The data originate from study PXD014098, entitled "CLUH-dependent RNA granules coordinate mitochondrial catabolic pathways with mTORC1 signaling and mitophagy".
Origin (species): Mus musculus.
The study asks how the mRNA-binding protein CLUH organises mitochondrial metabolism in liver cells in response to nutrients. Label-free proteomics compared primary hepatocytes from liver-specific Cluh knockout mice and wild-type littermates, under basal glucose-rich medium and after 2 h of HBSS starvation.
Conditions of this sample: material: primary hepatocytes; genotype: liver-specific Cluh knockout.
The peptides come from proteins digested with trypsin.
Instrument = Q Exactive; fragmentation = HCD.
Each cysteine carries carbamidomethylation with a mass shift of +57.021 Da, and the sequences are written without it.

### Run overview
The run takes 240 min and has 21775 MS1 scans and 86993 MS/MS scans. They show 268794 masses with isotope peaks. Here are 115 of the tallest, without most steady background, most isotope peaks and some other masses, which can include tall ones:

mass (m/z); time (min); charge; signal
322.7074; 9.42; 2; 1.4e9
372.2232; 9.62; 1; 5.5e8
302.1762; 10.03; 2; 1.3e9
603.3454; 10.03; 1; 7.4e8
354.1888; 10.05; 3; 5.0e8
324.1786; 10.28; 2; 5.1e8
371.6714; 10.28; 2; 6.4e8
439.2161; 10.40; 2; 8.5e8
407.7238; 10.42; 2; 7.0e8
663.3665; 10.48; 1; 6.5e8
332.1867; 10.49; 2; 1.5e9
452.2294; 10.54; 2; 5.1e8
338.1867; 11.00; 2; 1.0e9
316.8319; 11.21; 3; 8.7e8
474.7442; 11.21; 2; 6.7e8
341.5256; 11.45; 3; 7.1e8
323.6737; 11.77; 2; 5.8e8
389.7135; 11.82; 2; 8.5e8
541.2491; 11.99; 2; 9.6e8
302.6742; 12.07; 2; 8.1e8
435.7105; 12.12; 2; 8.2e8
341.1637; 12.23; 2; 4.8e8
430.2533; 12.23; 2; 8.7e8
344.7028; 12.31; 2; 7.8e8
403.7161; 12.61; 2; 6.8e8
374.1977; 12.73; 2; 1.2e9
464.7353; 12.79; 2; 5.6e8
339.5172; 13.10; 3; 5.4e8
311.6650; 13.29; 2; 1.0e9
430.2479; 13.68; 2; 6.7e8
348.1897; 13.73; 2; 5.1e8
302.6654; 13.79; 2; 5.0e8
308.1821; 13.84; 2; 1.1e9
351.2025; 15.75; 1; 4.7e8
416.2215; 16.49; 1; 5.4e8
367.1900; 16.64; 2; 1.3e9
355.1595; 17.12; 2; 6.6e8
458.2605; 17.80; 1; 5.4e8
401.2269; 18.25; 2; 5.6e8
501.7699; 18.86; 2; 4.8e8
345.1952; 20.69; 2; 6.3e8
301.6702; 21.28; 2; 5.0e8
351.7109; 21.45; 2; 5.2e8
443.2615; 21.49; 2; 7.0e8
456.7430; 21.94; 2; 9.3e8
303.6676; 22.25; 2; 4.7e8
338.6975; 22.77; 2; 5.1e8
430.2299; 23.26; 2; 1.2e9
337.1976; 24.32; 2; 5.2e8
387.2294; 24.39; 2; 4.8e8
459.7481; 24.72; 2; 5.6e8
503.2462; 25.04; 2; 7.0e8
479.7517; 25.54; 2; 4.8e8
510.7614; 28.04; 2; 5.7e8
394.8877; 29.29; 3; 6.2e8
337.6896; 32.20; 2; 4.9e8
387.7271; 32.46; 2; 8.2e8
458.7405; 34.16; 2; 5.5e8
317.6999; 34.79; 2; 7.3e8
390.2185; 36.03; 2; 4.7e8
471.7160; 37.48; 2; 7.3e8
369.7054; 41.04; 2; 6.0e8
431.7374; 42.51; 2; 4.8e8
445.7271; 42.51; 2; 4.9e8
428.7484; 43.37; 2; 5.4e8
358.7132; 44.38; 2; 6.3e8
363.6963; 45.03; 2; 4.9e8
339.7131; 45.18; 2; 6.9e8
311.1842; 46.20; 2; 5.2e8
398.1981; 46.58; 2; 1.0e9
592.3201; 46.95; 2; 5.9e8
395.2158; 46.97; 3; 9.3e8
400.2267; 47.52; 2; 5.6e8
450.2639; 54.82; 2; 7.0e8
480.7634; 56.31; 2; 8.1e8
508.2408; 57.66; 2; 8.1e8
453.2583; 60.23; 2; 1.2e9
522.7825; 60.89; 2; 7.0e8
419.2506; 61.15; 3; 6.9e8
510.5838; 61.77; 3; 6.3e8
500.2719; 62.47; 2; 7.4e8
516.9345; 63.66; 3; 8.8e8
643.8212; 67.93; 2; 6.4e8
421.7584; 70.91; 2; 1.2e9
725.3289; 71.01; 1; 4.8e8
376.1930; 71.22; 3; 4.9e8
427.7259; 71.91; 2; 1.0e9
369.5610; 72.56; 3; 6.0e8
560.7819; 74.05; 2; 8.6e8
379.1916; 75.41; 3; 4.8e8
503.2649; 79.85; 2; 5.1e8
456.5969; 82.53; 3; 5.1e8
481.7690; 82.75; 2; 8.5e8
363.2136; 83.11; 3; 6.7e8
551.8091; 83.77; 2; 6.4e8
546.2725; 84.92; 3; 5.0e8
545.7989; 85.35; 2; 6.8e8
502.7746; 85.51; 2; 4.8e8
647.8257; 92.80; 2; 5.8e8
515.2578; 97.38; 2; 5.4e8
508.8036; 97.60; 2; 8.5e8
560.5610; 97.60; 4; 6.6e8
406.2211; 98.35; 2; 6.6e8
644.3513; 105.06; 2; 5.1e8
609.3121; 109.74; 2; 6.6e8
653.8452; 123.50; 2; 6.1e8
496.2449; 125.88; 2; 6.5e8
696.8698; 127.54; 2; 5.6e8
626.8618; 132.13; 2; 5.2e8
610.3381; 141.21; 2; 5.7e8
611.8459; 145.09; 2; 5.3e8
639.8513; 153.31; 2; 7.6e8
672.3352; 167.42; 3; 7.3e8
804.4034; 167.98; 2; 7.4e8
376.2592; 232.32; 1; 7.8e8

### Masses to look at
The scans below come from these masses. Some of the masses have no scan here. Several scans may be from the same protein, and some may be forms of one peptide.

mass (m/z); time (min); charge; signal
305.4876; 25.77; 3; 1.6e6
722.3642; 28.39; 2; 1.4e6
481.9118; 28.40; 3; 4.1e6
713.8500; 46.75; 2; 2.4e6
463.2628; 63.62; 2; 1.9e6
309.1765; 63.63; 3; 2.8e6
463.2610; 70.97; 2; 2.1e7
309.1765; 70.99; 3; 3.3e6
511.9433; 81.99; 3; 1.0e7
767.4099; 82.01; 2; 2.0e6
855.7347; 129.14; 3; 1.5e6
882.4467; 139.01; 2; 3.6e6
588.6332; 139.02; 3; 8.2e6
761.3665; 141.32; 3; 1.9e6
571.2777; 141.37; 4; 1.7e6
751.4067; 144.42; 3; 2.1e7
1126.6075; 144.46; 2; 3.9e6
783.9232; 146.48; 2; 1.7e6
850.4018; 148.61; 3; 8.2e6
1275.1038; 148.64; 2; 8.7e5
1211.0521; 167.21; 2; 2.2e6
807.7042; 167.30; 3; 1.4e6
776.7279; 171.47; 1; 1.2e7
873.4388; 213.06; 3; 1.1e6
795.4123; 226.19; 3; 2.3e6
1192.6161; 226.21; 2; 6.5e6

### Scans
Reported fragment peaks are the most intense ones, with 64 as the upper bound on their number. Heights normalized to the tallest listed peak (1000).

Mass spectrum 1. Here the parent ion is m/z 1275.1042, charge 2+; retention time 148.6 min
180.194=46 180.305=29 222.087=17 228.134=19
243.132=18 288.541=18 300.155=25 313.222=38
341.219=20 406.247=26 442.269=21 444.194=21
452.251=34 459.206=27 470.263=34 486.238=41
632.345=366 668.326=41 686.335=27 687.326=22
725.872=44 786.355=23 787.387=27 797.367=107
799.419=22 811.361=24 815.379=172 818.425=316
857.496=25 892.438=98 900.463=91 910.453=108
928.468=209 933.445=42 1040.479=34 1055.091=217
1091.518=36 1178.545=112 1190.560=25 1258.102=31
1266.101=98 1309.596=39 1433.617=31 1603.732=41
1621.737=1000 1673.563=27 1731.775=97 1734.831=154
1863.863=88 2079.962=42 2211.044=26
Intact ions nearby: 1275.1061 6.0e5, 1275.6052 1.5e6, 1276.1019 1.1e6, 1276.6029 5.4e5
Fragment annotation:
406.247: y3 +MKK
632.345: y5 +PE
818.425: y6 +W
933.445: y7 +D
1091.518: y9 +SA
1178.545: y10 +S
1309.596: y11 +M
1621.737: y14 +PSQ
811.361: y14 2+
1734.831: y15 +L
1863.863: y16 +E
2079.962: y18 +SE
1040.479: y18 2+
228.134: b3 +GLG
341.219: b4 +L
470.263: b5 +E
686.335: b7 +SE
815.379: b8 +E
928.468: b9 +L
1731.775: b17
1603.732: y14-H2O
452.251: b5-H2O
668.326: b7-H2O
797.367: b8-H2O
910.453: b9-H2O
313.222: a4
442.269: a5
787.387: a8
900.463: a9
1266.101: p-H2O 2+
243.132: int(LE)
300.155: int(GLE)
444.194: int(PSQM)
459.206: int(LESE)
486.238: int(PEMK)
Peptide call: GLGLESEELPSQMSSADWPEMKK
Probability: 0.99
Next best: none found
Protein: Alpha-methylacyl-CoA racemase (Amacr, O09174)

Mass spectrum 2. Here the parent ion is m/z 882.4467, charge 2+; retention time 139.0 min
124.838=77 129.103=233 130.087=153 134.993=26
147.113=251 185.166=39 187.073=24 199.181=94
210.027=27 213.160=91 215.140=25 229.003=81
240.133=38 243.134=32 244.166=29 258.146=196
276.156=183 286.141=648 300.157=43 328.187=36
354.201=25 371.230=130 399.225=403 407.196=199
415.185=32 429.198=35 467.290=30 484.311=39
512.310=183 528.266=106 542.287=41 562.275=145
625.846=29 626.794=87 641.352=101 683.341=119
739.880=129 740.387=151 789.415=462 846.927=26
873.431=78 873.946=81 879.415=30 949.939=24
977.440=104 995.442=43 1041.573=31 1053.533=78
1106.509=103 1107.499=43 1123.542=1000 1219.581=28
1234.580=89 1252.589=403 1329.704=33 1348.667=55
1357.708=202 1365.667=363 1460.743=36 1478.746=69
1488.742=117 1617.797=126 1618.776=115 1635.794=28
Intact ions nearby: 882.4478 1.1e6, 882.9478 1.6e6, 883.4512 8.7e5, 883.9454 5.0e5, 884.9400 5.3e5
Fragment annotation:
147.113: y1 +K
276.156: y2 +E
407.196: y3 +M
879.415: y7
1123.542: y9 +PF
562.275: y9 2+
1252.589: y10 +E
626.794: y10 2+
1365.667: y11 +L
683.341: y11 2+
1478.746: y12 +L
739.880: y12 2+
789.415: y13 2+ +V
846.927: y14 2+ +D
187.073: b2 +AD
286.141: b3 +V
399.225: b4 +L
512.310: b5 +L
641.352: b6 +E
1041.573: b9 +PFR
1357.708: b12 +CGV
1488.742: b13 +M
1617.797: b14 +E
129.103: y1-H2O
130.087: y1-NH3
1106.509: y9-NH3
1234.580: y10-H2O
1460.743: y12-H2O
258.146: a3
371.230: a4
484.311: a5
1329.704: a12
873.431: p-H2O 2+
185.166: int(VL-CO)
213.160: int(VL)
215.140: int(LE-CO)
243.134: int(LE)
328.187: int(DVL)
740.387: y12 2+ iso1
Peptide call: ADVLLEPFRCGVMEK
Probability: 0.99
Next best: none found
Protein: Alpha-methylacyl-CoA racemase (Amacr, O09174)

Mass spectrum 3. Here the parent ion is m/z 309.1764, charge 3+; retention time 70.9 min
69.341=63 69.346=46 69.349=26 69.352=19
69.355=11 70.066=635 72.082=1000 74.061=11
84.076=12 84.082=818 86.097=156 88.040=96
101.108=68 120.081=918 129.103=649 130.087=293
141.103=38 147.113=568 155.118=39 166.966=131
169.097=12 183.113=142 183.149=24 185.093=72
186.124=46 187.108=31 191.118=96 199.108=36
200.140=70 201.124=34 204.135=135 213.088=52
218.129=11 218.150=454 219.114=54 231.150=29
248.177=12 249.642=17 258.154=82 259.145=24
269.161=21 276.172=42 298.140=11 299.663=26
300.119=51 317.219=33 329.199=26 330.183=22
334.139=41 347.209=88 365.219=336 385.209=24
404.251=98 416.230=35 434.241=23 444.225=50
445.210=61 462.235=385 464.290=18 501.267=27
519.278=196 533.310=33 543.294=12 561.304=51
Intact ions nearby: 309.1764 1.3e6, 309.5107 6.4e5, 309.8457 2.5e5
Fragment annotation:
147.113: y1 +K
74.061: y1 2+
218.150: y2 +A
365.219: y3 +F
183.113: y3 2+
464.290: y4 +V
276.172: b2 +KF
347.209: b3 +A
462.235: b4 +D
561.304: b5 +V
129.103: y1-H2O
130.087: y1-NH3
200.140: y2-H2O
201.124: y2-NH3
259.145: b2-NH3
329.199: b3-H2O
330.183: b3-NH3
444.225: b4-H2O
445.210: b4-NH3
543.294: b5-H2O
101.108: a1
248.177: a2
434.241: a4
533.310: a5
191.118: int(FA-CO)
219.114: int(FA)
334.139: int(FAD)
72.082: imm. V
84.082: imm. K-NH3
88.040: imm. D
120.081: imm. F
Peptide call: KFADVFAK
Probability: 0.99
Next best: none found
Protein: Alpha-methylacyl-CoA racemase (Amacr, O09174)

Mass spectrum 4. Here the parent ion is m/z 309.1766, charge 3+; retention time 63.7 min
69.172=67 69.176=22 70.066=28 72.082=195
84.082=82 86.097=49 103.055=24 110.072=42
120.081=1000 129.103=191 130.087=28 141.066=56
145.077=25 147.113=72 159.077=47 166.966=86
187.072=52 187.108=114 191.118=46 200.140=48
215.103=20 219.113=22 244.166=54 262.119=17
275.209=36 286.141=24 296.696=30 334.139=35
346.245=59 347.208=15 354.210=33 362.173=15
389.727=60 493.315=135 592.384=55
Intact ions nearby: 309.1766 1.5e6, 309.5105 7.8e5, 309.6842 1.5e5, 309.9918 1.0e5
Fragment annotation:
147.113: y1 +K
275.209: y2 +K
346.245: y3 +A
493.315: y4 +F
592.384: y5 +V
296.696: y5 2+
354.210: y6 2+ +D
389.727: y7 2+ +A
219.113: b2 +FA
334.139: b3 +D
129.103: y1-H2O
130.087: y1-NH3
191.118: a2
159.077: int(AD-CO)
187.072: int(AD)
187.108: int(DV-CO)
200.140: int(AK)
215.103: int(DV)
286.141: int(ADV)
347.208: int(FAK)
362.173: int(DVF)
72.082: imm. V
84.082: imm. K-NH3
120.081: imm. F
Peptide call: FADVFAKK
Probability: 0.99
Next best: none found
Protein: Alpha-methylacyl-CoA racemase (Amacr, O09174)

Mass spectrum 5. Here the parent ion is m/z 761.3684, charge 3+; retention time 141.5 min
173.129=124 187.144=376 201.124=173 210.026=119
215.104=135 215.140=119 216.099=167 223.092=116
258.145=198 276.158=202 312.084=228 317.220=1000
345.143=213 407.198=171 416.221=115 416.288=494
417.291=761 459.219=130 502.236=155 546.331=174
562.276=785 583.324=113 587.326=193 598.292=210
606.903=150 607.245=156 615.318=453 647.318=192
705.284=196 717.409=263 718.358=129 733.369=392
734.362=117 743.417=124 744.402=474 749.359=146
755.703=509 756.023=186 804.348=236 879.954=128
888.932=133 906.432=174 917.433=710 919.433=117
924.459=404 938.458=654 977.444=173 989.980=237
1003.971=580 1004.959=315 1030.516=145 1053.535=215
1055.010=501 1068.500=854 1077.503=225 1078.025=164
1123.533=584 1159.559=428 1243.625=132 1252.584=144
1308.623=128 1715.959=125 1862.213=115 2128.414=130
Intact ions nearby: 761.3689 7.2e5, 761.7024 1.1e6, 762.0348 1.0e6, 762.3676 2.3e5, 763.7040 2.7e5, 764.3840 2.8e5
Against scan 2, the neutral mass is about 518.20 Da heavier. Recurring here: that scan's y2, y3, y9, y9 2+ and y10. Moved by the same mass: that scan's b2 to 705.284 (b6 here), b3 to 804.348 (b7 here), b4 to 917.433 (b8 here), b5 to 1030.516 (b9 here), b6 to 1159.559 (b10 here).
Fragment annotation:
276.158: y2 +EK
407.198: y3 +M
1123.533: y9
562.276: y9 2+
1252.584: y10 +E
705.284: b6
804.348: b7 +V
917.433: b8 +L
459.219: b8 2+
1030.516: b9 +L
1159.559: b10 +E
888.932: b15 2+
938.458: b16 2+ +V
1003.971: b17 2+ +M
1068.500: b18 2+ +E
258.145: y2-H2O
755.703: p-NH3 3+
Peptide call: MCARADVLLEPFRCGVMEK
Probability: 0.99
Next best: none found
Protein: Alpha-methylacyl-CoA racemase (Amacr, O09174)

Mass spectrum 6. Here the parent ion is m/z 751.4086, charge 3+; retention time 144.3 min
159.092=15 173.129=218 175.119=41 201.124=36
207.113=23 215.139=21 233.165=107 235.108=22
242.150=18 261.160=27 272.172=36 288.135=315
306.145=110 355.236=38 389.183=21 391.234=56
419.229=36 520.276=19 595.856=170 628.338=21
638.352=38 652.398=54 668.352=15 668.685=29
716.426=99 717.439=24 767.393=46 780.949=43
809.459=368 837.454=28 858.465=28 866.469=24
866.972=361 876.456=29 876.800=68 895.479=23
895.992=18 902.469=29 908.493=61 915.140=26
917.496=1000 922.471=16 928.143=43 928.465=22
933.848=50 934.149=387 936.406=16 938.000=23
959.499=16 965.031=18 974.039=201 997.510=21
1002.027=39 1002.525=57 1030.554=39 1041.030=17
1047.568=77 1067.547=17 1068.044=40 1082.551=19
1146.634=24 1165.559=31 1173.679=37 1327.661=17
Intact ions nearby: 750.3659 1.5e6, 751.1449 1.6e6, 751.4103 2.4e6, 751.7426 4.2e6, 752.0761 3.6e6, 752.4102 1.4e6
Fragment annotation:
175.119: y1 +R
595.856: y11 2+
652.398: y12 2+ +L
716.426: y13 2+ +Q
780.949: y14 2+ +E
809.459: y15 2+ +G
866.972: y16 2+ +D
917.496: y17 2+ +T
974.039: y18 2+ +I
1047.568: y19 2+ +F
306.145: b3 +ASF
419.229: b4 +I
520.276: b5 +T
1173.679: y11-NH3
858.465: y16-NH3 2+
908.493: y17-H2O 2+
965.031: y18-H2O 2+
288.135: b3-H2O
1030.554: b20-H2O 2+
391.234: a4
173.129: int(LS-CO)
201.124: int(LS)
207.113: int(SF-CO)
215.139: int(IT)
233.165: int(FI-CO)
235.108: int(SF)
242.150: int(QL)
261.160: int(FI)
Peptide call: ASFITDGEQLPSPRPAPLLSR
Probability: 0.99
Next best: none found
Protein: Alpha-methylacyl-CoA racemase (Amacr, O09174)

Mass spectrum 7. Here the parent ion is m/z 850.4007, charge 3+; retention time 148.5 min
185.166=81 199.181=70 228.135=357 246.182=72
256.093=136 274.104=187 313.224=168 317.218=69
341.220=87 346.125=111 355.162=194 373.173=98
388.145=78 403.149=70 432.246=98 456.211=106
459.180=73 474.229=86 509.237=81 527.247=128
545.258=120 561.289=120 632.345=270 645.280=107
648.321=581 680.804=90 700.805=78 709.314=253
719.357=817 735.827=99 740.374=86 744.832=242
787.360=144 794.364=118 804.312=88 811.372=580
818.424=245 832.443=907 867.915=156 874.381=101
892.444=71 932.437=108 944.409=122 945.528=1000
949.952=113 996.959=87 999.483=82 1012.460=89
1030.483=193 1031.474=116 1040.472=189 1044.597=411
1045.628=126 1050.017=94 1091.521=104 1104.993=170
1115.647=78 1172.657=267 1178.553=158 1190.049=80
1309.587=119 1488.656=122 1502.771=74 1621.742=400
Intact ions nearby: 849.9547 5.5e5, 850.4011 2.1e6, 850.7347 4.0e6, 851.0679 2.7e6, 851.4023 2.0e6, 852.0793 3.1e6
The same neutral mass as scan 1, at another charge and at about the same time. Shared peaks include scan 1's y5, y6, y9, y10, y11, y14, y14 2+ and y18 2+.
Fragment annotation:
632.345: y5
818.424: y6 +W
1091.521: y9 +SAD
1178.553: y10 +S
1309.587: y11 +M
1621.742: y14 +PSQ
811.372: y14 2+
867.915: y15 2+ +L
932.437: y16 2+ +E
996.959: y17 2+ +E
1040.472: y18 2+ +S
1104.993: y19 2+ +E
1190.049: y21 2+ +GL
228.135: b3 +GLG
341.220: b4 +L
1031.474: y18-H2O 2+
313.224: a4
256.093: int(SAD-H2O)
274.104: int(SAD)
346.125: int(ESE)
Peptide call: GLGLESEELPSQMSSADWPEMKK
Probability: 0.99
Next best: none found
Protein: Alpha-methylacyl-CoA racemase (Amacr, O09174)

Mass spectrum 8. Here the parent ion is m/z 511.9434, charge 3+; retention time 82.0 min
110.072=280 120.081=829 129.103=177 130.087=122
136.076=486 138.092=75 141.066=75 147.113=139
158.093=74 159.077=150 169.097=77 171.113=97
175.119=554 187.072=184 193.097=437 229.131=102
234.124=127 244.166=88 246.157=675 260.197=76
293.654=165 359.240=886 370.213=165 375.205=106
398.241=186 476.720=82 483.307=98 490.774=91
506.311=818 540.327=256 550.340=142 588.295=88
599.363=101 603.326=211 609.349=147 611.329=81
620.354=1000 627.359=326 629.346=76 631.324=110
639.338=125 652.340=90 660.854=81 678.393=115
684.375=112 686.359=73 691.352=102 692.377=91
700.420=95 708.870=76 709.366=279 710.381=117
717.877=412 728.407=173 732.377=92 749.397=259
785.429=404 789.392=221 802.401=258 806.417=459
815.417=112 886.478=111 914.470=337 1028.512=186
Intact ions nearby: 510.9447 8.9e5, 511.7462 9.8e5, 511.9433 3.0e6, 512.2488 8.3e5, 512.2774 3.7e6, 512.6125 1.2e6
Fragment annotation:
175.119: y1 +R
246.157: y2 +A
359.240: y3 +L
506.311: y4 +F
620.354: y5 +N
749.397: y6 +E
375.205: y6 2+
806.417: y7 +G
660.854: y12 2+
717.877: y13 2+ +N
483.307: b4
540.327: b5 +G
627.359: b6 +S
728.407: b7 +T
785.429: b8 +G
914.470: b9 +E
1028.512: b10 +N
588.295: b11 2+ +F
158.093: y1-NH3
229.131: y2-NH3
603.326: y5-NH3
732.377: y6-NH3
789.392: y7-NH3
652.340: y12-NH3 2+
708.870: y13-H2O 2+
709.366: y13-NH3 2+
609.349: b6-H2O
599.363: a6
886.478: a9
141.066: int(TG-H2O)
159.077: int(TG)
171.113: int(LG)
187.072: int(GE)
120.081: imm. F
Peptide call: VNRLGSTGENFLAR
Probability: 0.99
Next best: none found
Protein: Alpha-methylacyl-CoA racemase (Amacr, O09174)

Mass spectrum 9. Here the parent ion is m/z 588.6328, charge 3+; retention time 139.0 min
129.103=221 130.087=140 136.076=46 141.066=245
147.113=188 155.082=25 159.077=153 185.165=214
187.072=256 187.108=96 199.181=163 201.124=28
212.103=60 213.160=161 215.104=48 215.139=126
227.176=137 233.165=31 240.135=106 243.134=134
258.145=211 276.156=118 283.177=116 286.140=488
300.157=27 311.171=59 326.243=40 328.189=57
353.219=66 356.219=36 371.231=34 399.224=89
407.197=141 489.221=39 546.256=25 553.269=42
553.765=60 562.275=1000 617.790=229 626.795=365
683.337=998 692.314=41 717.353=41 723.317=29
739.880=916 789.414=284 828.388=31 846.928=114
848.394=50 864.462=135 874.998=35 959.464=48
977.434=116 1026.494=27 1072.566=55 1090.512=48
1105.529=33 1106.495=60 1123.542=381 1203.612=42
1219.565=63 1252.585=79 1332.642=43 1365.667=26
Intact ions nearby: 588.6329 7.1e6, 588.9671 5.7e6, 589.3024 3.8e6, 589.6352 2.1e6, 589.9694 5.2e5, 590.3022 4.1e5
Same neutral mass as scan 2, at another charge and at about the same time. Recurring here: that scan's y9 2+, y10, y10 2+, y11, y11 2+, y12 2+, y13 2+ and y14 2+.
Fragment annotation:
147.113: y1 +K
276.156: y2 +E
407.197: y3 +M
723.317: y6 +CGV
1026.494: y8 +FR
1123.542: y9 +P
562.275: y9 2+
1252.585: y10 +E
626.795: y10 2+
1365.667: y11 +L
683.337: y11 2+
739.880: y12 2+ +L
789.414: y13 2+ +V
846.928: y14 2+ +D
187.072: b2 +AD
286.140: b3 +V
399.224: b4 +L
129.103: y1-H2O
130.087: y1-NH3
546.256: y5-NH3
1105.529: y9-H2O
553.269: y9-H2O 2+
553.765: y9-NH3 2+
617.790: y10-H2O 2+
159.077: a2
258.145: a3
371.231: a4
185.165: int(VL-CO)
187.108: int(DV-CO)
199.181: int(LL-CO)
213.160: int(VL)
215.104: int(DV)
215.139: int(LE-CO)
227.176: int(LL)
243.134: int(LE)
326.243: int(VLL)
328.189: int(DVL)
356.219: int(LLE)
717.353: int(PFRCGV)
Peptide call: ADVLLEPFRCGVMEK
Probability: 0.99
Next best: none found
Protein: Alpha-methylacyl-CoA racemase (Amacr, O09174)

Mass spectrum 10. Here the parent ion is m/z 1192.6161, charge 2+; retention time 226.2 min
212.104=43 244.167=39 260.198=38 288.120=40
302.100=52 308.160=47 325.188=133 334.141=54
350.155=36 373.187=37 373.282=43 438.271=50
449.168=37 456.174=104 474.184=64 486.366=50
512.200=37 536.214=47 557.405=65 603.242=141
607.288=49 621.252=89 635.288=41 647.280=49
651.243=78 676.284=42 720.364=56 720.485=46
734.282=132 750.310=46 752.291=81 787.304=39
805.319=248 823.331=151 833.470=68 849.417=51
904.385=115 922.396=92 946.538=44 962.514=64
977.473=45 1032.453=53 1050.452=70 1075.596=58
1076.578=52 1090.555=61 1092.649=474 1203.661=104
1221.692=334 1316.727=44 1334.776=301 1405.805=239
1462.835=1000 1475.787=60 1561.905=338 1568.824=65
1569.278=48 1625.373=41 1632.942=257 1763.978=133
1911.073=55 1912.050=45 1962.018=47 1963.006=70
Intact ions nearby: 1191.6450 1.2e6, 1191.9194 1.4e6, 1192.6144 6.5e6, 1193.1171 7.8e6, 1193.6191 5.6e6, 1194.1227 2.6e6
Fragment annotation:
260.198: y2 +LK
373.282: y3 +L
486.366: y4 +L
557.405: y5 +A
1092.649: y9
1221.692: y10 +E
1334.776: y11 +I
1405.805: y12 +A
1462.835: y13 +G
1561.905: y14 +V
1632.942: y15 +A
1763.978: y16 +M
288.120: b3 +TAD
474.184: b5 +GE
621.252: b6 +F
752.291: b7 +M
823.331: b8 +A
922.396: b9 +V
1050.452: b11 +GA
456.174: b5-H2O
603.242: b6-H2O
734.282: b7-H2O
805.319: b8-H2O
904.385: b9-H2O
1032.453: b11-H2O
302.100: int(DGE)
334.141: int(GEF)
350.155: int(FMA)
373.187: int(PQF)
449.168: int(DGEF)
607.288: int(PQFYA)
Peptide call: TADGEFMAVGAIEPQFYALLLK
Probability: 0.99
Next best: none found
Protein: Alpha-methylacyl-CoA racemase (Amacr, O09174)

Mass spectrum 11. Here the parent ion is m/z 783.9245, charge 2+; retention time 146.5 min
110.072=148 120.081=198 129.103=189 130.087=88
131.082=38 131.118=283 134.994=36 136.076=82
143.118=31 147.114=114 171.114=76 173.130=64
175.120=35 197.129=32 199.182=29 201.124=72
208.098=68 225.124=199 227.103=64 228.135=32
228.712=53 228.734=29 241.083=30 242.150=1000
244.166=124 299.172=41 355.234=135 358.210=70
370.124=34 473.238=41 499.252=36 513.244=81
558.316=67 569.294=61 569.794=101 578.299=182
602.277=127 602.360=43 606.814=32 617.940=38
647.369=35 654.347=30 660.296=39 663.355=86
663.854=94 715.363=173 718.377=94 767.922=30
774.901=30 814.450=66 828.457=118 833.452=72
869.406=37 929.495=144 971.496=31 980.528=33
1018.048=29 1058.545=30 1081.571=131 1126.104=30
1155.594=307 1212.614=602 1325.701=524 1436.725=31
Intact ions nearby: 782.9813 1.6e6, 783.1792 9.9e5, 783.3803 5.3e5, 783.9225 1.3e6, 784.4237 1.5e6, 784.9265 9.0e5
Fragment annotation:
147.114: y1 +K
244.166: y2 +P
358.210: y3 +N
473.238: y4 +D
602.277: y5 +Q(+0.98)
715.363: y6 +L
828.457: y7 +L
929.495: y8 +T
1058.545: y9 +E
1155.594: y10 +P
578.299: y10 2+
1212.614: y11 +G
606.814: y11 2+
1325.701: y12 +L
663.355: y12 2+
242.150: b2 +LQ
355.234: b3 +L
129.103: y1-H2O
130.087: y1-NH3
569.294: y10-H2O 2+
569.794: y10-NH3 2+
654.347: y12-H2O 2+
1436.725: y13-NH3
718.377: y13-H2O 2+
225.124: b2-NH3
143.118: int(LG-CO)
171.114: int(LG)
227.103: int(PE)
299.172: int(QLG)
663.854: y12 2+ iso1
Peptide call: LQLGPETLLQ(+0.98)DNPK
Probability: 0.99
Next best: none found
Protein: Alpha-methylacyl-CoA racemase (Amacr, O09174)

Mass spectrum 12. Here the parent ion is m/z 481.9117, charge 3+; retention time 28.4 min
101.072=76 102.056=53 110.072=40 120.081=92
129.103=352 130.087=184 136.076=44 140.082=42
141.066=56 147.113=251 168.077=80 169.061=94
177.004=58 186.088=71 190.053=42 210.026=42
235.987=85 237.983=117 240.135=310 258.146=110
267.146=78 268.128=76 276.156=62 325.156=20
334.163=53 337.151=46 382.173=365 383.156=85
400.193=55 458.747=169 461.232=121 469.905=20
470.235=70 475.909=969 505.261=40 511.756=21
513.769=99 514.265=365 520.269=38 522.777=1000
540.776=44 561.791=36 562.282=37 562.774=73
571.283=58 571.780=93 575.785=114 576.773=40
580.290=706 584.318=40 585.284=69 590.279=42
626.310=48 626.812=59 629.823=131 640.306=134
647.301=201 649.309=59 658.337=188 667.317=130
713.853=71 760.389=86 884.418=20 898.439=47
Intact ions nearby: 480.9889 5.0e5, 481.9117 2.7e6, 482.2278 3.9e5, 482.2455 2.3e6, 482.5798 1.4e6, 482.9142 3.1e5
Fragment annotation:
147.113: y1 +K
276.156: y2 +E
461.232: y4 +GQ
590.279: y5 +E
647.301: y6 +G
760.389: y7 +L
458.747: y8 2+ +R
522.777: y9 2+ +Q
580.290: y10 2+ +D
629.823: y11 2+ +V
658.337: y12 2+ +G
186.088: b2 +QG
649.309: b12 2+
129.103: y1-H2O
130.087: y1-NH3
258.146: y2-H2O
513.769: y9-H2O 2+
514.265: y9-NH3 2+
571.283: y10-H2O 2+
571.780: y10-NH3 2+
168.077: b2-H2O
169.061: b2-NH3
267.146: b3-H2O
268.128: b3-NH3
382.173: b4-H2O
383.156: b4-NH3
667.317: b6-NH3
334.163: b6-NH3 2+
511.756: b10-H2O 2+
575.785: b11-H2O 2+
640.306: b12-H2O 2+
101.072: a1
475.909: p-H2O 3+
400.193: int(DQR)
102.056: imm. E
Peptide call: QGVDQRLGEGQEK
Probability: 0.99
Next best: none found
Protein: Perilipin-3 (Plin3, Q9DBG5)

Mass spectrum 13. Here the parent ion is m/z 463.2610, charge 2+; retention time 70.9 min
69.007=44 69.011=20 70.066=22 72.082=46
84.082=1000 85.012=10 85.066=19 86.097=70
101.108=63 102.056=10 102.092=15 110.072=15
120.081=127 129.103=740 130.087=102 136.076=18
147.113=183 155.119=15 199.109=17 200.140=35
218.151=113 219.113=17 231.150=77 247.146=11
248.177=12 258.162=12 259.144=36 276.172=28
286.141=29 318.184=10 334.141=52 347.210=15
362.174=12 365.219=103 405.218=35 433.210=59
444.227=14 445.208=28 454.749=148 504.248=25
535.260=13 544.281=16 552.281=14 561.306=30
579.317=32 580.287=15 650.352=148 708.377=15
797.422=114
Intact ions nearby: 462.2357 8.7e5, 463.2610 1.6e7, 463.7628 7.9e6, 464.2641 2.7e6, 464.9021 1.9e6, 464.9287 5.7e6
The same neutral mass as scan 3, at another charge and at about the same time. The peaks in common include scan 3's b2, b3, b5, y1, y2 and y3.
Fragment annotation:
147.113: y1 +K
218.151: y2 +A
365.219: y3 +F
579.317: y5 +DV
650.352: y6 +A
797.422: y7 +F
276.172: b2 +KF
347.210: b3 +A
561.306: b5 +DV
708.377: b6 +F
129.103: y1-H2O
130.087: y1-NH3
200.140: y2-H2O
258.162: b2-H2O
259.144: b2-NH3
444.227: b4-H2O
445.208: b4-NH3
544.281: b5-NH3
101.108: a1
248.177: a2
454.749: p-NH3 2+
286.141: int(ADV)
318.184: int(VFA)
334.141: int(FAD)
362.174: int(DVF)
433.210: int(FADV)
72.082: imm. V
84.082: imm. K-NH3
120.081: imm. F
Peptide call: KFADVFAK
Probability: 0.99
Next best: none found
Protein: Alpha-methylacyl-CoA racemase (Amacr, O09174)

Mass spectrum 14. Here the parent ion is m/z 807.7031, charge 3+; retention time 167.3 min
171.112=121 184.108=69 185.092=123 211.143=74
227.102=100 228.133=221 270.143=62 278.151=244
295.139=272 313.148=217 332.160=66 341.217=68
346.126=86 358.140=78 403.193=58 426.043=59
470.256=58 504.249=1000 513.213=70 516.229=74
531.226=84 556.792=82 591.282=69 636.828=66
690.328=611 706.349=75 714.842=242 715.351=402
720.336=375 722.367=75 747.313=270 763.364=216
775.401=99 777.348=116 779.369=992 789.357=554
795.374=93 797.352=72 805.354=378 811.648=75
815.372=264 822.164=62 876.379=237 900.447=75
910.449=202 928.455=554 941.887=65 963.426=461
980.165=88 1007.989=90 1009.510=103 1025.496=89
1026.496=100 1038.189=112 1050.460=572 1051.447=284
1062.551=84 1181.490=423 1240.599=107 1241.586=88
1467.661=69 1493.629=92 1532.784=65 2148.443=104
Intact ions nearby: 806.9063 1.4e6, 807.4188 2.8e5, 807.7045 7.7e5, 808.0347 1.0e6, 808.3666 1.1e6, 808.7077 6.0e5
Relative to scan 7, this peptide measures about 128.09 Da lighter. The peaks in common include scan 7's b3 and b4. Moved by the same mass: that scan's y5 to 504.249 (y4 here), y6 to 690.328 (y5 here), y9 to 963.426 (y8 here), y10 to 1050.460 (y9 here), y11 to 1181.490 (y10 here).
Fragment annotation:
278.151: y2 +MK
504.249: y4 +PE
690.328: y5 +W
805.354: y6 +D
876.379: y7 +A
963.426: y8 +S
1050.460: y9 +S
1181.490: y10 +M
1493.629: y13 +PSQ
747.313: y13 2+
171.112: b2 +GL
228.133: b3 +G
341.217: b4 +L
470.256: b5 +E
815.372: b8 +SEE
928.455: b9 +L
1025.496: b10 +P
1240.599: b12 +SQ
797.352: b8-H2O
910.449: b9-H2O
185.092: int(PS)
211.143: int(LP)
227.102: int(PE)
295.139: int(PSQ-H2O)
313.148: int(PSQ)
346.126: int(ESE)
358.140: int(PEM)
1026.496: b10 iso1
Peptide call: GLGLESEELPSQMSSADWPEMK
Probability: 0.99
Next best: none found
Protein: Alpha-methylacyl-CoA racemase (Amacr, O09174)

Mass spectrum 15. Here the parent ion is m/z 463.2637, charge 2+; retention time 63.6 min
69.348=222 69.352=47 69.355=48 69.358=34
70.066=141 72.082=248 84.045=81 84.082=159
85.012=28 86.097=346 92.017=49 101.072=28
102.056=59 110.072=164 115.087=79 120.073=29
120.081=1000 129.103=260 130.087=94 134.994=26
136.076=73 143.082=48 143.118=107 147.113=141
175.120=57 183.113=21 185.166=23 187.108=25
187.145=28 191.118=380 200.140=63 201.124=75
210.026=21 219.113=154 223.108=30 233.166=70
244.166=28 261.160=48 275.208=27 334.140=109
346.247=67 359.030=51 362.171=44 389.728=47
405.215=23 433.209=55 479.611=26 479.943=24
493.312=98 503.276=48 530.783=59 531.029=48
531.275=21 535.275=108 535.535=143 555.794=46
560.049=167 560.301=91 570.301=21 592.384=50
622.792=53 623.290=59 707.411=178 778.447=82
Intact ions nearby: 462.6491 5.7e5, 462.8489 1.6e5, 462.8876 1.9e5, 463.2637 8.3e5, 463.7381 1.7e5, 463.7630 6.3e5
Same neutral mass as scan 4, at another charge and at about the same time. Shared peaks include that scan's b2, b3, y1, y2, y3, y4, y5 and y7 2+.
Fragment annotation:
147.113: y1 +K
275.208: y2 +K
346.247: y3 +A
493.312: y4 +F
592.384: y5 +V
707.411: y6 +D
778.447: y7 +A
389.728: y7 2+
219.113: b2 +FA
334.140: b3 +D
433.209: b4 +V
129.103: y1-H2O
130.087: y1-NH3
191.118: a2
405.215: a4
200.140: int(AK)
362.171: int(DVF)
72.082: imm. V
84.082: imm. K-NH3
120.081: imm. F
Peptide call: FADVFAKK
Probability: 0.90
Next best: none found
Protein: Alpha-methylacyl-CoA racemase (Amacr, O09174)

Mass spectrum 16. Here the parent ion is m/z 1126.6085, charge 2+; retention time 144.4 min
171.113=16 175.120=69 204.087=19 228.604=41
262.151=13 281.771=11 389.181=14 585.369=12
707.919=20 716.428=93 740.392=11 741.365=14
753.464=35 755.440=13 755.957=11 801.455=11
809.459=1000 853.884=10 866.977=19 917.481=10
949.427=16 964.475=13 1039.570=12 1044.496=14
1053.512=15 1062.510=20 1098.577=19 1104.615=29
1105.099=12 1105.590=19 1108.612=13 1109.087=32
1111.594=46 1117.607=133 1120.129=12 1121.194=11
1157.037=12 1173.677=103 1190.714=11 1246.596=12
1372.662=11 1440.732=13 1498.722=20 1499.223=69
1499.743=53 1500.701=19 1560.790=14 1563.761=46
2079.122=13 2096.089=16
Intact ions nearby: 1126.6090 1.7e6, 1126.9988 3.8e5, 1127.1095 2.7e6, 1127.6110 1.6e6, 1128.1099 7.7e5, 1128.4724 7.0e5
The same neutral mass as scan 6, at another charge and at about the same time. Shared peaks include scan 6's y1, y13 2+, y15 2+ and y16 2+.
Fragment annotation:
175.120: y1 +R
262.151: y2 +S
585.369: y5 +PLL
753.464: y7 +PA
1190.714: y11
716.428: y13 2+ +QL
809.459: y15 2+ +GE
866.977: y16 2+ +D
949.427: b9
1062.510: b10 +L
1246.596: b12 +PS
1499.743: b14 +PR
1173.677: y11-NH3
707.919: y13-NH3 2+
1044.496: b10-H2O
741.365: b14-H2O 2+
1117.607: p-H2O 2+
Peptide call: ASFITDGEQLPSPRPAPLLSR
Probability: 0.99
Next best: none found
Protein: Alpha-methylacyl-CoA racemase (Amacr, O09174)

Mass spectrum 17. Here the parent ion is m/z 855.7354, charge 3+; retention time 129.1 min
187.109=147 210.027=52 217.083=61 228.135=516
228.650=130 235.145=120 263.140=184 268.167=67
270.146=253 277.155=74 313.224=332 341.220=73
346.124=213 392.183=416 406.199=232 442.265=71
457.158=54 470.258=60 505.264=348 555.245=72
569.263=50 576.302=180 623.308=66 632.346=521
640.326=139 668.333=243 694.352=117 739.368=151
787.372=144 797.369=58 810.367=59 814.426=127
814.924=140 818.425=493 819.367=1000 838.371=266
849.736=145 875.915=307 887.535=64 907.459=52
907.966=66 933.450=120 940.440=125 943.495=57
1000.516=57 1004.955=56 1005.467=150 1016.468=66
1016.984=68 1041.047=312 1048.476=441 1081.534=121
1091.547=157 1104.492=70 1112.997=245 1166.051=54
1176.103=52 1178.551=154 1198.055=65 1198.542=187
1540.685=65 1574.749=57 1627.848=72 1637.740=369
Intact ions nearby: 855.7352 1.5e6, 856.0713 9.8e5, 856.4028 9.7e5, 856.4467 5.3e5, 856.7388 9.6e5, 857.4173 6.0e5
Relative to scan 1, this peptide measures about 15.99 Da heavier. Recurring here: scan 1's b3, b4, b5, y5, y6, y7 and y10. Shifted by that mass, divided by the ion's charge: that scan's y14 to 1637.740, y14 2+ to 819.367, y18 2+ to 1048.476.
Fragment annotation:
632.346: y5
818.425: y6 +W
933.450: y7 +D
1178.551: y10 +SSA
1540.685: y13 +SQM(+15.99)
1637.740: y14 +P
819.367: y14 2+
875.915: y15 2+ +L
940.440: y16 2+ +E
1004.955: y17 2+ +E
1048.476: y18 2+ +S
1112.997: y19 2+ +E
1198.055: y21 2+ +GL
228.135: b3 +GLG
341.220: b4 +L
470.258: b5 +E
787.372: y14-CH4SO 2+
810.367: y14-H2O 2+
1016.468: y18-CH4SO 2+
1104.492: y19-NH3 2+
1166.051: y21-CH4SO 2+
668.333: b7-H2O
797.369: b8-H2O
313.224: a4
442.265: a5
849.736: p-H2O 3+
217.083: int(ES)
346.124: int(ESE)
Peptide call: GLGLESEELPSQM(+15.99)SSADWPEMKK
Probability: 0.99
Next best: none found
Protein: Alpha-methylacyl-CoA racemase (Amacr, O09174)

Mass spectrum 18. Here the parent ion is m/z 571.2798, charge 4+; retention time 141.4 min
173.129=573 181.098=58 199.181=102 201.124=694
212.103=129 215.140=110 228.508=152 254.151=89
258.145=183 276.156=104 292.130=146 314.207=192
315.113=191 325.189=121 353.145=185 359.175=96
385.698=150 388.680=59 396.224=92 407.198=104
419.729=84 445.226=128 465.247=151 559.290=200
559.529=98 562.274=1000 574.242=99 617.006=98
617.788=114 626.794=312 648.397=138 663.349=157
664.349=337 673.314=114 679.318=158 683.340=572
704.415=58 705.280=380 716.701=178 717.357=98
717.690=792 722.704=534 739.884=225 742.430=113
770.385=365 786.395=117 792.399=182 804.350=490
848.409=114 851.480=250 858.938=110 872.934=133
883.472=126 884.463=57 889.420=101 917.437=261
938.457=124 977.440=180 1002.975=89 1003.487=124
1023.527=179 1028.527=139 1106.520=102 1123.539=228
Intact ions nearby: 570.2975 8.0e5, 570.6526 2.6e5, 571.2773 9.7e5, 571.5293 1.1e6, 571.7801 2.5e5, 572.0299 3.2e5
The same neutral mass as scan 5, in a different charge state and at about the same time. Shared peaks include that scan's b6, b7, b8, b16 2+, y2, y3, y9 and y9 2+.
Fragment annotation:
276.156: y2 +EK
407.198: y3 +M
1123.539: y9
562.274: y9 2+
626.794: y10 2+ +E
683.340: y11 2+ +L
739.884: y12 2+ +L
664.349: y17 3+
717.690: y18 3+ +C
705.280: b6
353.145: b6 2+
804.350: b7 +V
917.437: b8 +L
938.457: b16 2+
258.145: y2-H2O
1106.520: y9-NH3
617.788: y10-H2O 2+
Peptide call: MCARADVLLEPFRCGVMEK
Probability: 0.99
Next best: none found
Protein: Alpha-methylacyl-CoA racemase (Amacr, O09174)

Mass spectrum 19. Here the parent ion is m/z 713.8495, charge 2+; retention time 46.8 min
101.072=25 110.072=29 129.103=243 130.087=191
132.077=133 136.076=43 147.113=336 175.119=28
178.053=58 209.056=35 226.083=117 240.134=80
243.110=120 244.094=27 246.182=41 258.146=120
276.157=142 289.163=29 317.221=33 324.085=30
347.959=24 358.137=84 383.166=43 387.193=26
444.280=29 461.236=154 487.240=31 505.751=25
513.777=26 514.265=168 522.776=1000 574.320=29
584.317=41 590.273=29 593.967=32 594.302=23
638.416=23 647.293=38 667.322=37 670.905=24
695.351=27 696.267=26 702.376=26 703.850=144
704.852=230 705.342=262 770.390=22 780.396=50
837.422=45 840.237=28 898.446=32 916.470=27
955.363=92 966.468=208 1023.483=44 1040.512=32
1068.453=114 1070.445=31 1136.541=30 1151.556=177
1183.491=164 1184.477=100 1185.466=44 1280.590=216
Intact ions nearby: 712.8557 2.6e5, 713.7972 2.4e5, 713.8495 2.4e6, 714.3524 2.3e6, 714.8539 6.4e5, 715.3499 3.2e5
Compared with scan 12, the neutral mass is about 17.03 Da lighter. The peaks in common include scan 12's y1, y2, y4, y5, y6 and y9 2+.
Fragment annotation:
147.113: y1 +K
276.157: y2 +E
461.236: y4 +GQ
590.273: y5 +E
647.293: y6 +G
916.470: y8 +RL
522.776: y9 2+ +Q
667.322: b6
780.396: b7 +L
837.422: b8 +G
966.468: b9 +E
1023.483: b10 +G
1151.556: b11 +Q
1280.590: b12 +E
129.103: y1-H2O
130.087: y1-NH3
258.146: y2-H2O
387.193: y3-NH3
513.777: y9-H2O 2+
514.265: y9-NH3 2+
240.134: a3
704.852: p-H2O 2+
705.342: p-NH3 2+
244.094: int(DQ)
101.072: imm. Q
Peptide call: (-17.03)-QGVDQRLGEGQEK
Probability: 0.99
Next best: none found
Protein: Perilipin-3 (Plin3, Q9DBG5)

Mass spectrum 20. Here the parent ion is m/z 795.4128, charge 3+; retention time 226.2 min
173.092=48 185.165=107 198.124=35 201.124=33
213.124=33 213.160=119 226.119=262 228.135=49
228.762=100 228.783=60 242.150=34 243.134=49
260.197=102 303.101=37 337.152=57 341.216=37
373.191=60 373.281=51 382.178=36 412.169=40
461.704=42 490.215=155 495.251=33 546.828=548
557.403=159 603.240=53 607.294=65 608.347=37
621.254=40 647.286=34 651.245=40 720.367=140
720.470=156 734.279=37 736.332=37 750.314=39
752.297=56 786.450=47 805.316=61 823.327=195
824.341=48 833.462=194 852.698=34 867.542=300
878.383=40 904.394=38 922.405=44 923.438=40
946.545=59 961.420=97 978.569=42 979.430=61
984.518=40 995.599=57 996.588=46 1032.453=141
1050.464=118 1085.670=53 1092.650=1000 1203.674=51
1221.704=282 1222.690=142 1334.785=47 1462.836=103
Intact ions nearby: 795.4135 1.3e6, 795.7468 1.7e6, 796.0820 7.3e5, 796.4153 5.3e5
The same neutral mass as scan 10, in a different charge state and at about the same time. Recurring here: scan 10's b11, y2, y3, y5, y9, y10, y11 and y13.
Fragment annotation:
260.197: y2 +LK
373.281: y3 +L
557.403: y5 +AL
720.470: y6 +Y
867.542: y7 +F
995.599: y8 +Q
1092.650: y9 +P
546.828: y9 2+
1221.704: y10 +E
1334.785: y11 +I
1462.836: y13 +GA
173.092: b2 +TA
621.254: b6
752.297: b7 +M
823.327: b8 +A
922.405: b9 +V
979.430: b10 +G
1050.464: b11 +A
978.569: y8-NH3
1203.674: y10-H2O
603.240: b6-H2O
734.279: b7-H2O
805.316: b8-H2O
904.394: b9-H2O
961.420: b10-H2O
1032.453: b11-H2O
198.124: int(PQ-CO)
226.119: int(PQ)
228.135: int(AVG)
242.150: int(GAI)
243.134: int(IE)
373.191: int(PQF)
382.178: int(FYA)
607.294: int(PQFYA)
Peptide call: TADGEFMAVGAIEPQFYALLLK
Probability: 0.99
Next best: none found
Protein: Alpha-methylacyl-CoA racemase (Amacr, O09174)

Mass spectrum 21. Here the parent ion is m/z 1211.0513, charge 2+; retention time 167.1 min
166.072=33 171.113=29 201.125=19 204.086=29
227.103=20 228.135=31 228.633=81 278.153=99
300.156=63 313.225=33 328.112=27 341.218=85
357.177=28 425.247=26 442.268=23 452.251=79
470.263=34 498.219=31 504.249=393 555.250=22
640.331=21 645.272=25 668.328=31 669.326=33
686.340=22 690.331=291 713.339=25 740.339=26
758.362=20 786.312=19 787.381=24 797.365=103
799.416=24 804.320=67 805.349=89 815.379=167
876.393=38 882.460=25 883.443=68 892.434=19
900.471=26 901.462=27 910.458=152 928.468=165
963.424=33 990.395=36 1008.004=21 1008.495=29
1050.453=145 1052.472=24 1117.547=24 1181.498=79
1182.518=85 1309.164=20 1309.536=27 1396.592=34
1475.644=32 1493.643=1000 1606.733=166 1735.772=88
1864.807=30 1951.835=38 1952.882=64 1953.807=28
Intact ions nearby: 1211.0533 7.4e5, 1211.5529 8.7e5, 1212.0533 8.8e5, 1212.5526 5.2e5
Same neutral mass as scan 14, at another charge and at about the same time. Shared peaks include scan 14's y4, y5, y6, y7, y8, y9, y10 and y13.
Fragment annotation:
278.153: y2 +MK
504.249: y4 +PE
690.331: y5 +W
805.349: y6 +D
876.393: y7 +A
963.424: y8 +S
1050.453: y9 +S
1181.498: y10 +M
1396.592: y12 +SQ
1493.643: y13 +P
1606.733: y14 +L
1735.772: y15 +E
1864.807: y16 +E
1951.835: y17 +S
171.113: b2 +GL
228.135: b3 +G
341.218: b4 +L
470.263: b5 +E
686.340: b7 +SE
815.379: b8 +E
928.468: b9 +L
1475.644: y13-H2O
452.251: b5-H2O
668.328: b7-H2O
797.365: b8-H2O
910.458: b9-H2O
313.225: a4
442.268: a5
787.381: a8
900.471: a9
227.103: int(PE)
300.156: int(GLE)
Peptide call: GLGLESEELPSQMSSADWPEMK
Probability: 0.99
Next best: none found
Protein: Alpha-methylacyl-CoA racemase (Amacr, O09174)

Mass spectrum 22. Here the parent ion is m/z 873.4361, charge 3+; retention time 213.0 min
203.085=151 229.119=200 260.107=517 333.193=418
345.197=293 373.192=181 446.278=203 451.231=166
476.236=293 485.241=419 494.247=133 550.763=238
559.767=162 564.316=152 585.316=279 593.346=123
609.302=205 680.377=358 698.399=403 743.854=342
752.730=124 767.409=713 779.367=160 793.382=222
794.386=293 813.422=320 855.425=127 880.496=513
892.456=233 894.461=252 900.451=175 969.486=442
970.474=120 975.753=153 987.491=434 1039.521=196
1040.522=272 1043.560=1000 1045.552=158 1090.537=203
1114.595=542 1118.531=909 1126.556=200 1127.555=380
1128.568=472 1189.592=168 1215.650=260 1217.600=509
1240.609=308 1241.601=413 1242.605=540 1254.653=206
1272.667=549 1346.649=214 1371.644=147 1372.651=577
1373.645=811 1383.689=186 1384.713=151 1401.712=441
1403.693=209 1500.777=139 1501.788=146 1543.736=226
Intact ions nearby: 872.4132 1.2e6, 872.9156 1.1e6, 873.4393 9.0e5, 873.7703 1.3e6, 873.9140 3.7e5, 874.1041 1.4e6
Fragment annotation:
333.193: y2 +WK
446.278: y3 +L
593.346: y4 +F
680.377: y5 +S
767.409: y6 +S
880.496: y7 +L
1043.560: y8 +Y
1114.595: y9 +A
1215.650: y10 +T
1272.667: y11 +G
1401.712: y12 +E
1500.777: y13 +V
585.316: b6
698.399: b7 +I
813.422: b8 +D
900.451: b9 +S
987.491: b10 +S
494.247: b10 2+
1118.531: b11 +M
559.767: b11 2+
1217.600: b12 +V
609.302: b12 2+
1346.649: b13 +E
1254.653: y11-H2O
1383.689: y12-H2O
969.486: b10-H2O
970.474: b10-NH3
485.241: b10-H2O 2+
550.763: b11-H2O 2+
743.854: b15-H2O 2+
779.367: b16-H2O 2+
1090.537: a11
229.119: int(ID)
1501.788: y13 iso1
Peptide call: SGRGQVIDSSMVEGTAYLSSFLWK
Probability: 0.99
Next best: none found
Protein: Alpha-methylacyl-CoA racemase (Amacr, O09174)

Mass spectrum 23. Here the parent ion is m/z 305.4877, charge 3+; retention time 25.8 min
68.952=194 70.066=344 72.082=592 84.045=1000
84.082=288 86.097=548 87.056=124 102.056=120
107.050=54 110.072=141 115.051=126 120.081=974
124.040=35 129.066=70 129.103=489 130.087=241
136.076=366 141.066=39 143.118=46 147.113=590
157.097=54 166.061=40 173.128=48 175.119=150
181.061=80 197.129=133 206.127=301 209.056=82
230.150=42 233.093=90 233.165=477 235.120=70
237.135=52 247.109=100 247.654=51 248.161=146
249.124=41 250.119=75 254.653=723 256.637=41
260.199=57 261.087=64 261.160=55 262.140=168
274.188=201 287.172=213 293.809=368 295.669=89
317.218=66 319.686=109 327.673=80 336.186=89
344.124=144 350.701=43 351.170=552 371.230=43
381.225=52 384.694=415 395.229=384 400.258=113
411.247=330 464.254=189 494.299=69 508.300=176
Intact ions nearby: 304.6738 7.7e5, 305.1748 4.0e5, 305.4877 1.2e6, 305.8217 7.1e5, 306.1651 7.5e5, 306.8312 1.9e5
Fragment annotation:
175.119: y1 +R
274.188: y2 +V
411.247: y3 +H
206.127: y3 2+
508.300: y4 +P
254.653: y4 2+
336.186: y5 2+ +Y
327.673: y5-NH3 2+
384.694: y6-NH3 2+
102.056: a1
70.066: imm. P
72.082: imm. V
84.045: imm. E-H2O
87.056: imm. N
110.072: imm. H
136.076: imm. Y
Peptide call: ENYPHVR
Probability: 0.98
Next best: none found
Protein: Perilipin-3 (Plin3, Q9DBG5)

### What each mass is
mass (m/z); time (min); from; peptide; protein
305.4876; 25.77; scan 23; ENYPHVR; Plin3
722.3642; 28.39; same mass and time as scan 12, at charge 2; QGVDQRLGEGQEK; Plin3
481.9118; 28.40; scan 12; QGVDQRLGEGQEK; Plin3
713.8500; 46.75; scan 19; (-17.03)-QGVDQRLGEGQEK; Plin3
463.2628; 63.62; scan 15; FADVFAKK; Amacr
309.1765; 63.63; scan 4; FADVFAKK; Amacr
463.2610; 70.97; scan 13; KFADVFAK; Amacr
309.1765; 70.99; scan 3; KFADVFAK; Amacr
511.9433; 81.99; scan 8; VNRLGSTGENFLAR; Amacr
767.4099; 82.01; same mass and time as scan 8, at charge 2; VNRLGSTGENFLAR; Amacr
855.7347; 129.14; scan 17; GLGLESEELPSQM(+15.99)SSADWPEMKK; Amacr
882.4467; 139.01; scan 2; ADVLLEPFRCGVMEK; Amacr
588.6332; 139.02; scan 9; ADVLLEPFRCGVMEK; Amacr
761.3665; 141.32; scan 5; MCARADVLLEPFRCGVMEK; Amacr
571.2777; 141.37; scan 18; MCARADVLLEPFRCGVMEK; Amacr
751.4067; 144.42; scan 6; ASFITDGEQLPSPRPAPLLSR; Amacr
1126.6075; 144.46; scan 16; ASFITDGEQLPSPRPAPLLSR; Amacr
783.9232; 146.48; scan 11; LQLGPETLLQ(+0.98)DNPK; Amacr
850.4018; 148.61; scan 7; GLGLESEELPSQMSSADWPEMKK; Amacr
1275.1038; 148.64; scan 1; GLGLESEELPSQMSSADWPEMKK; Amacr
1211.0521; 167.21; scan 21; GLGLESEELPSQMSSADWPEMK; Amacr
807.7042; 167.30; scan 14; GLGLESEELPSQMSSADWPEMK; Amacr
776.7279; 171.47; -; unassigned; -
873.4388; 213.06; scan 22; SGRGQVIDSSMVEGTAYLSSFLWK; Amacr
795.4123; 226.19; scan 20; TADGEFMAVGAIEPQFYALLLK; Amacr
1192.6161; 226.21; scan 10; TADGEFMAVGAIEPQFYALLLK; Amacr

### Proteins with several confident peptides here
- Scans 1, 2, 3, 4, 5, 6, 7, 8, 9, 10, 11, 13, 14, 15, 16, 17, 18, 20, 21 and 22: 11 peptides of Alpha-methylacyl-CoA racemase (Amacr, O09174). These scans cover residues 34-47, 68-100, 173-196, 224-277 and 312-332 of its 381 residues.
- Scans 12, 19 and 23: 2 peptides of Perilipin-3 (Plin3, Q9DBG5). These scans cover residues 51-57 and 288-300 of its 437 residues.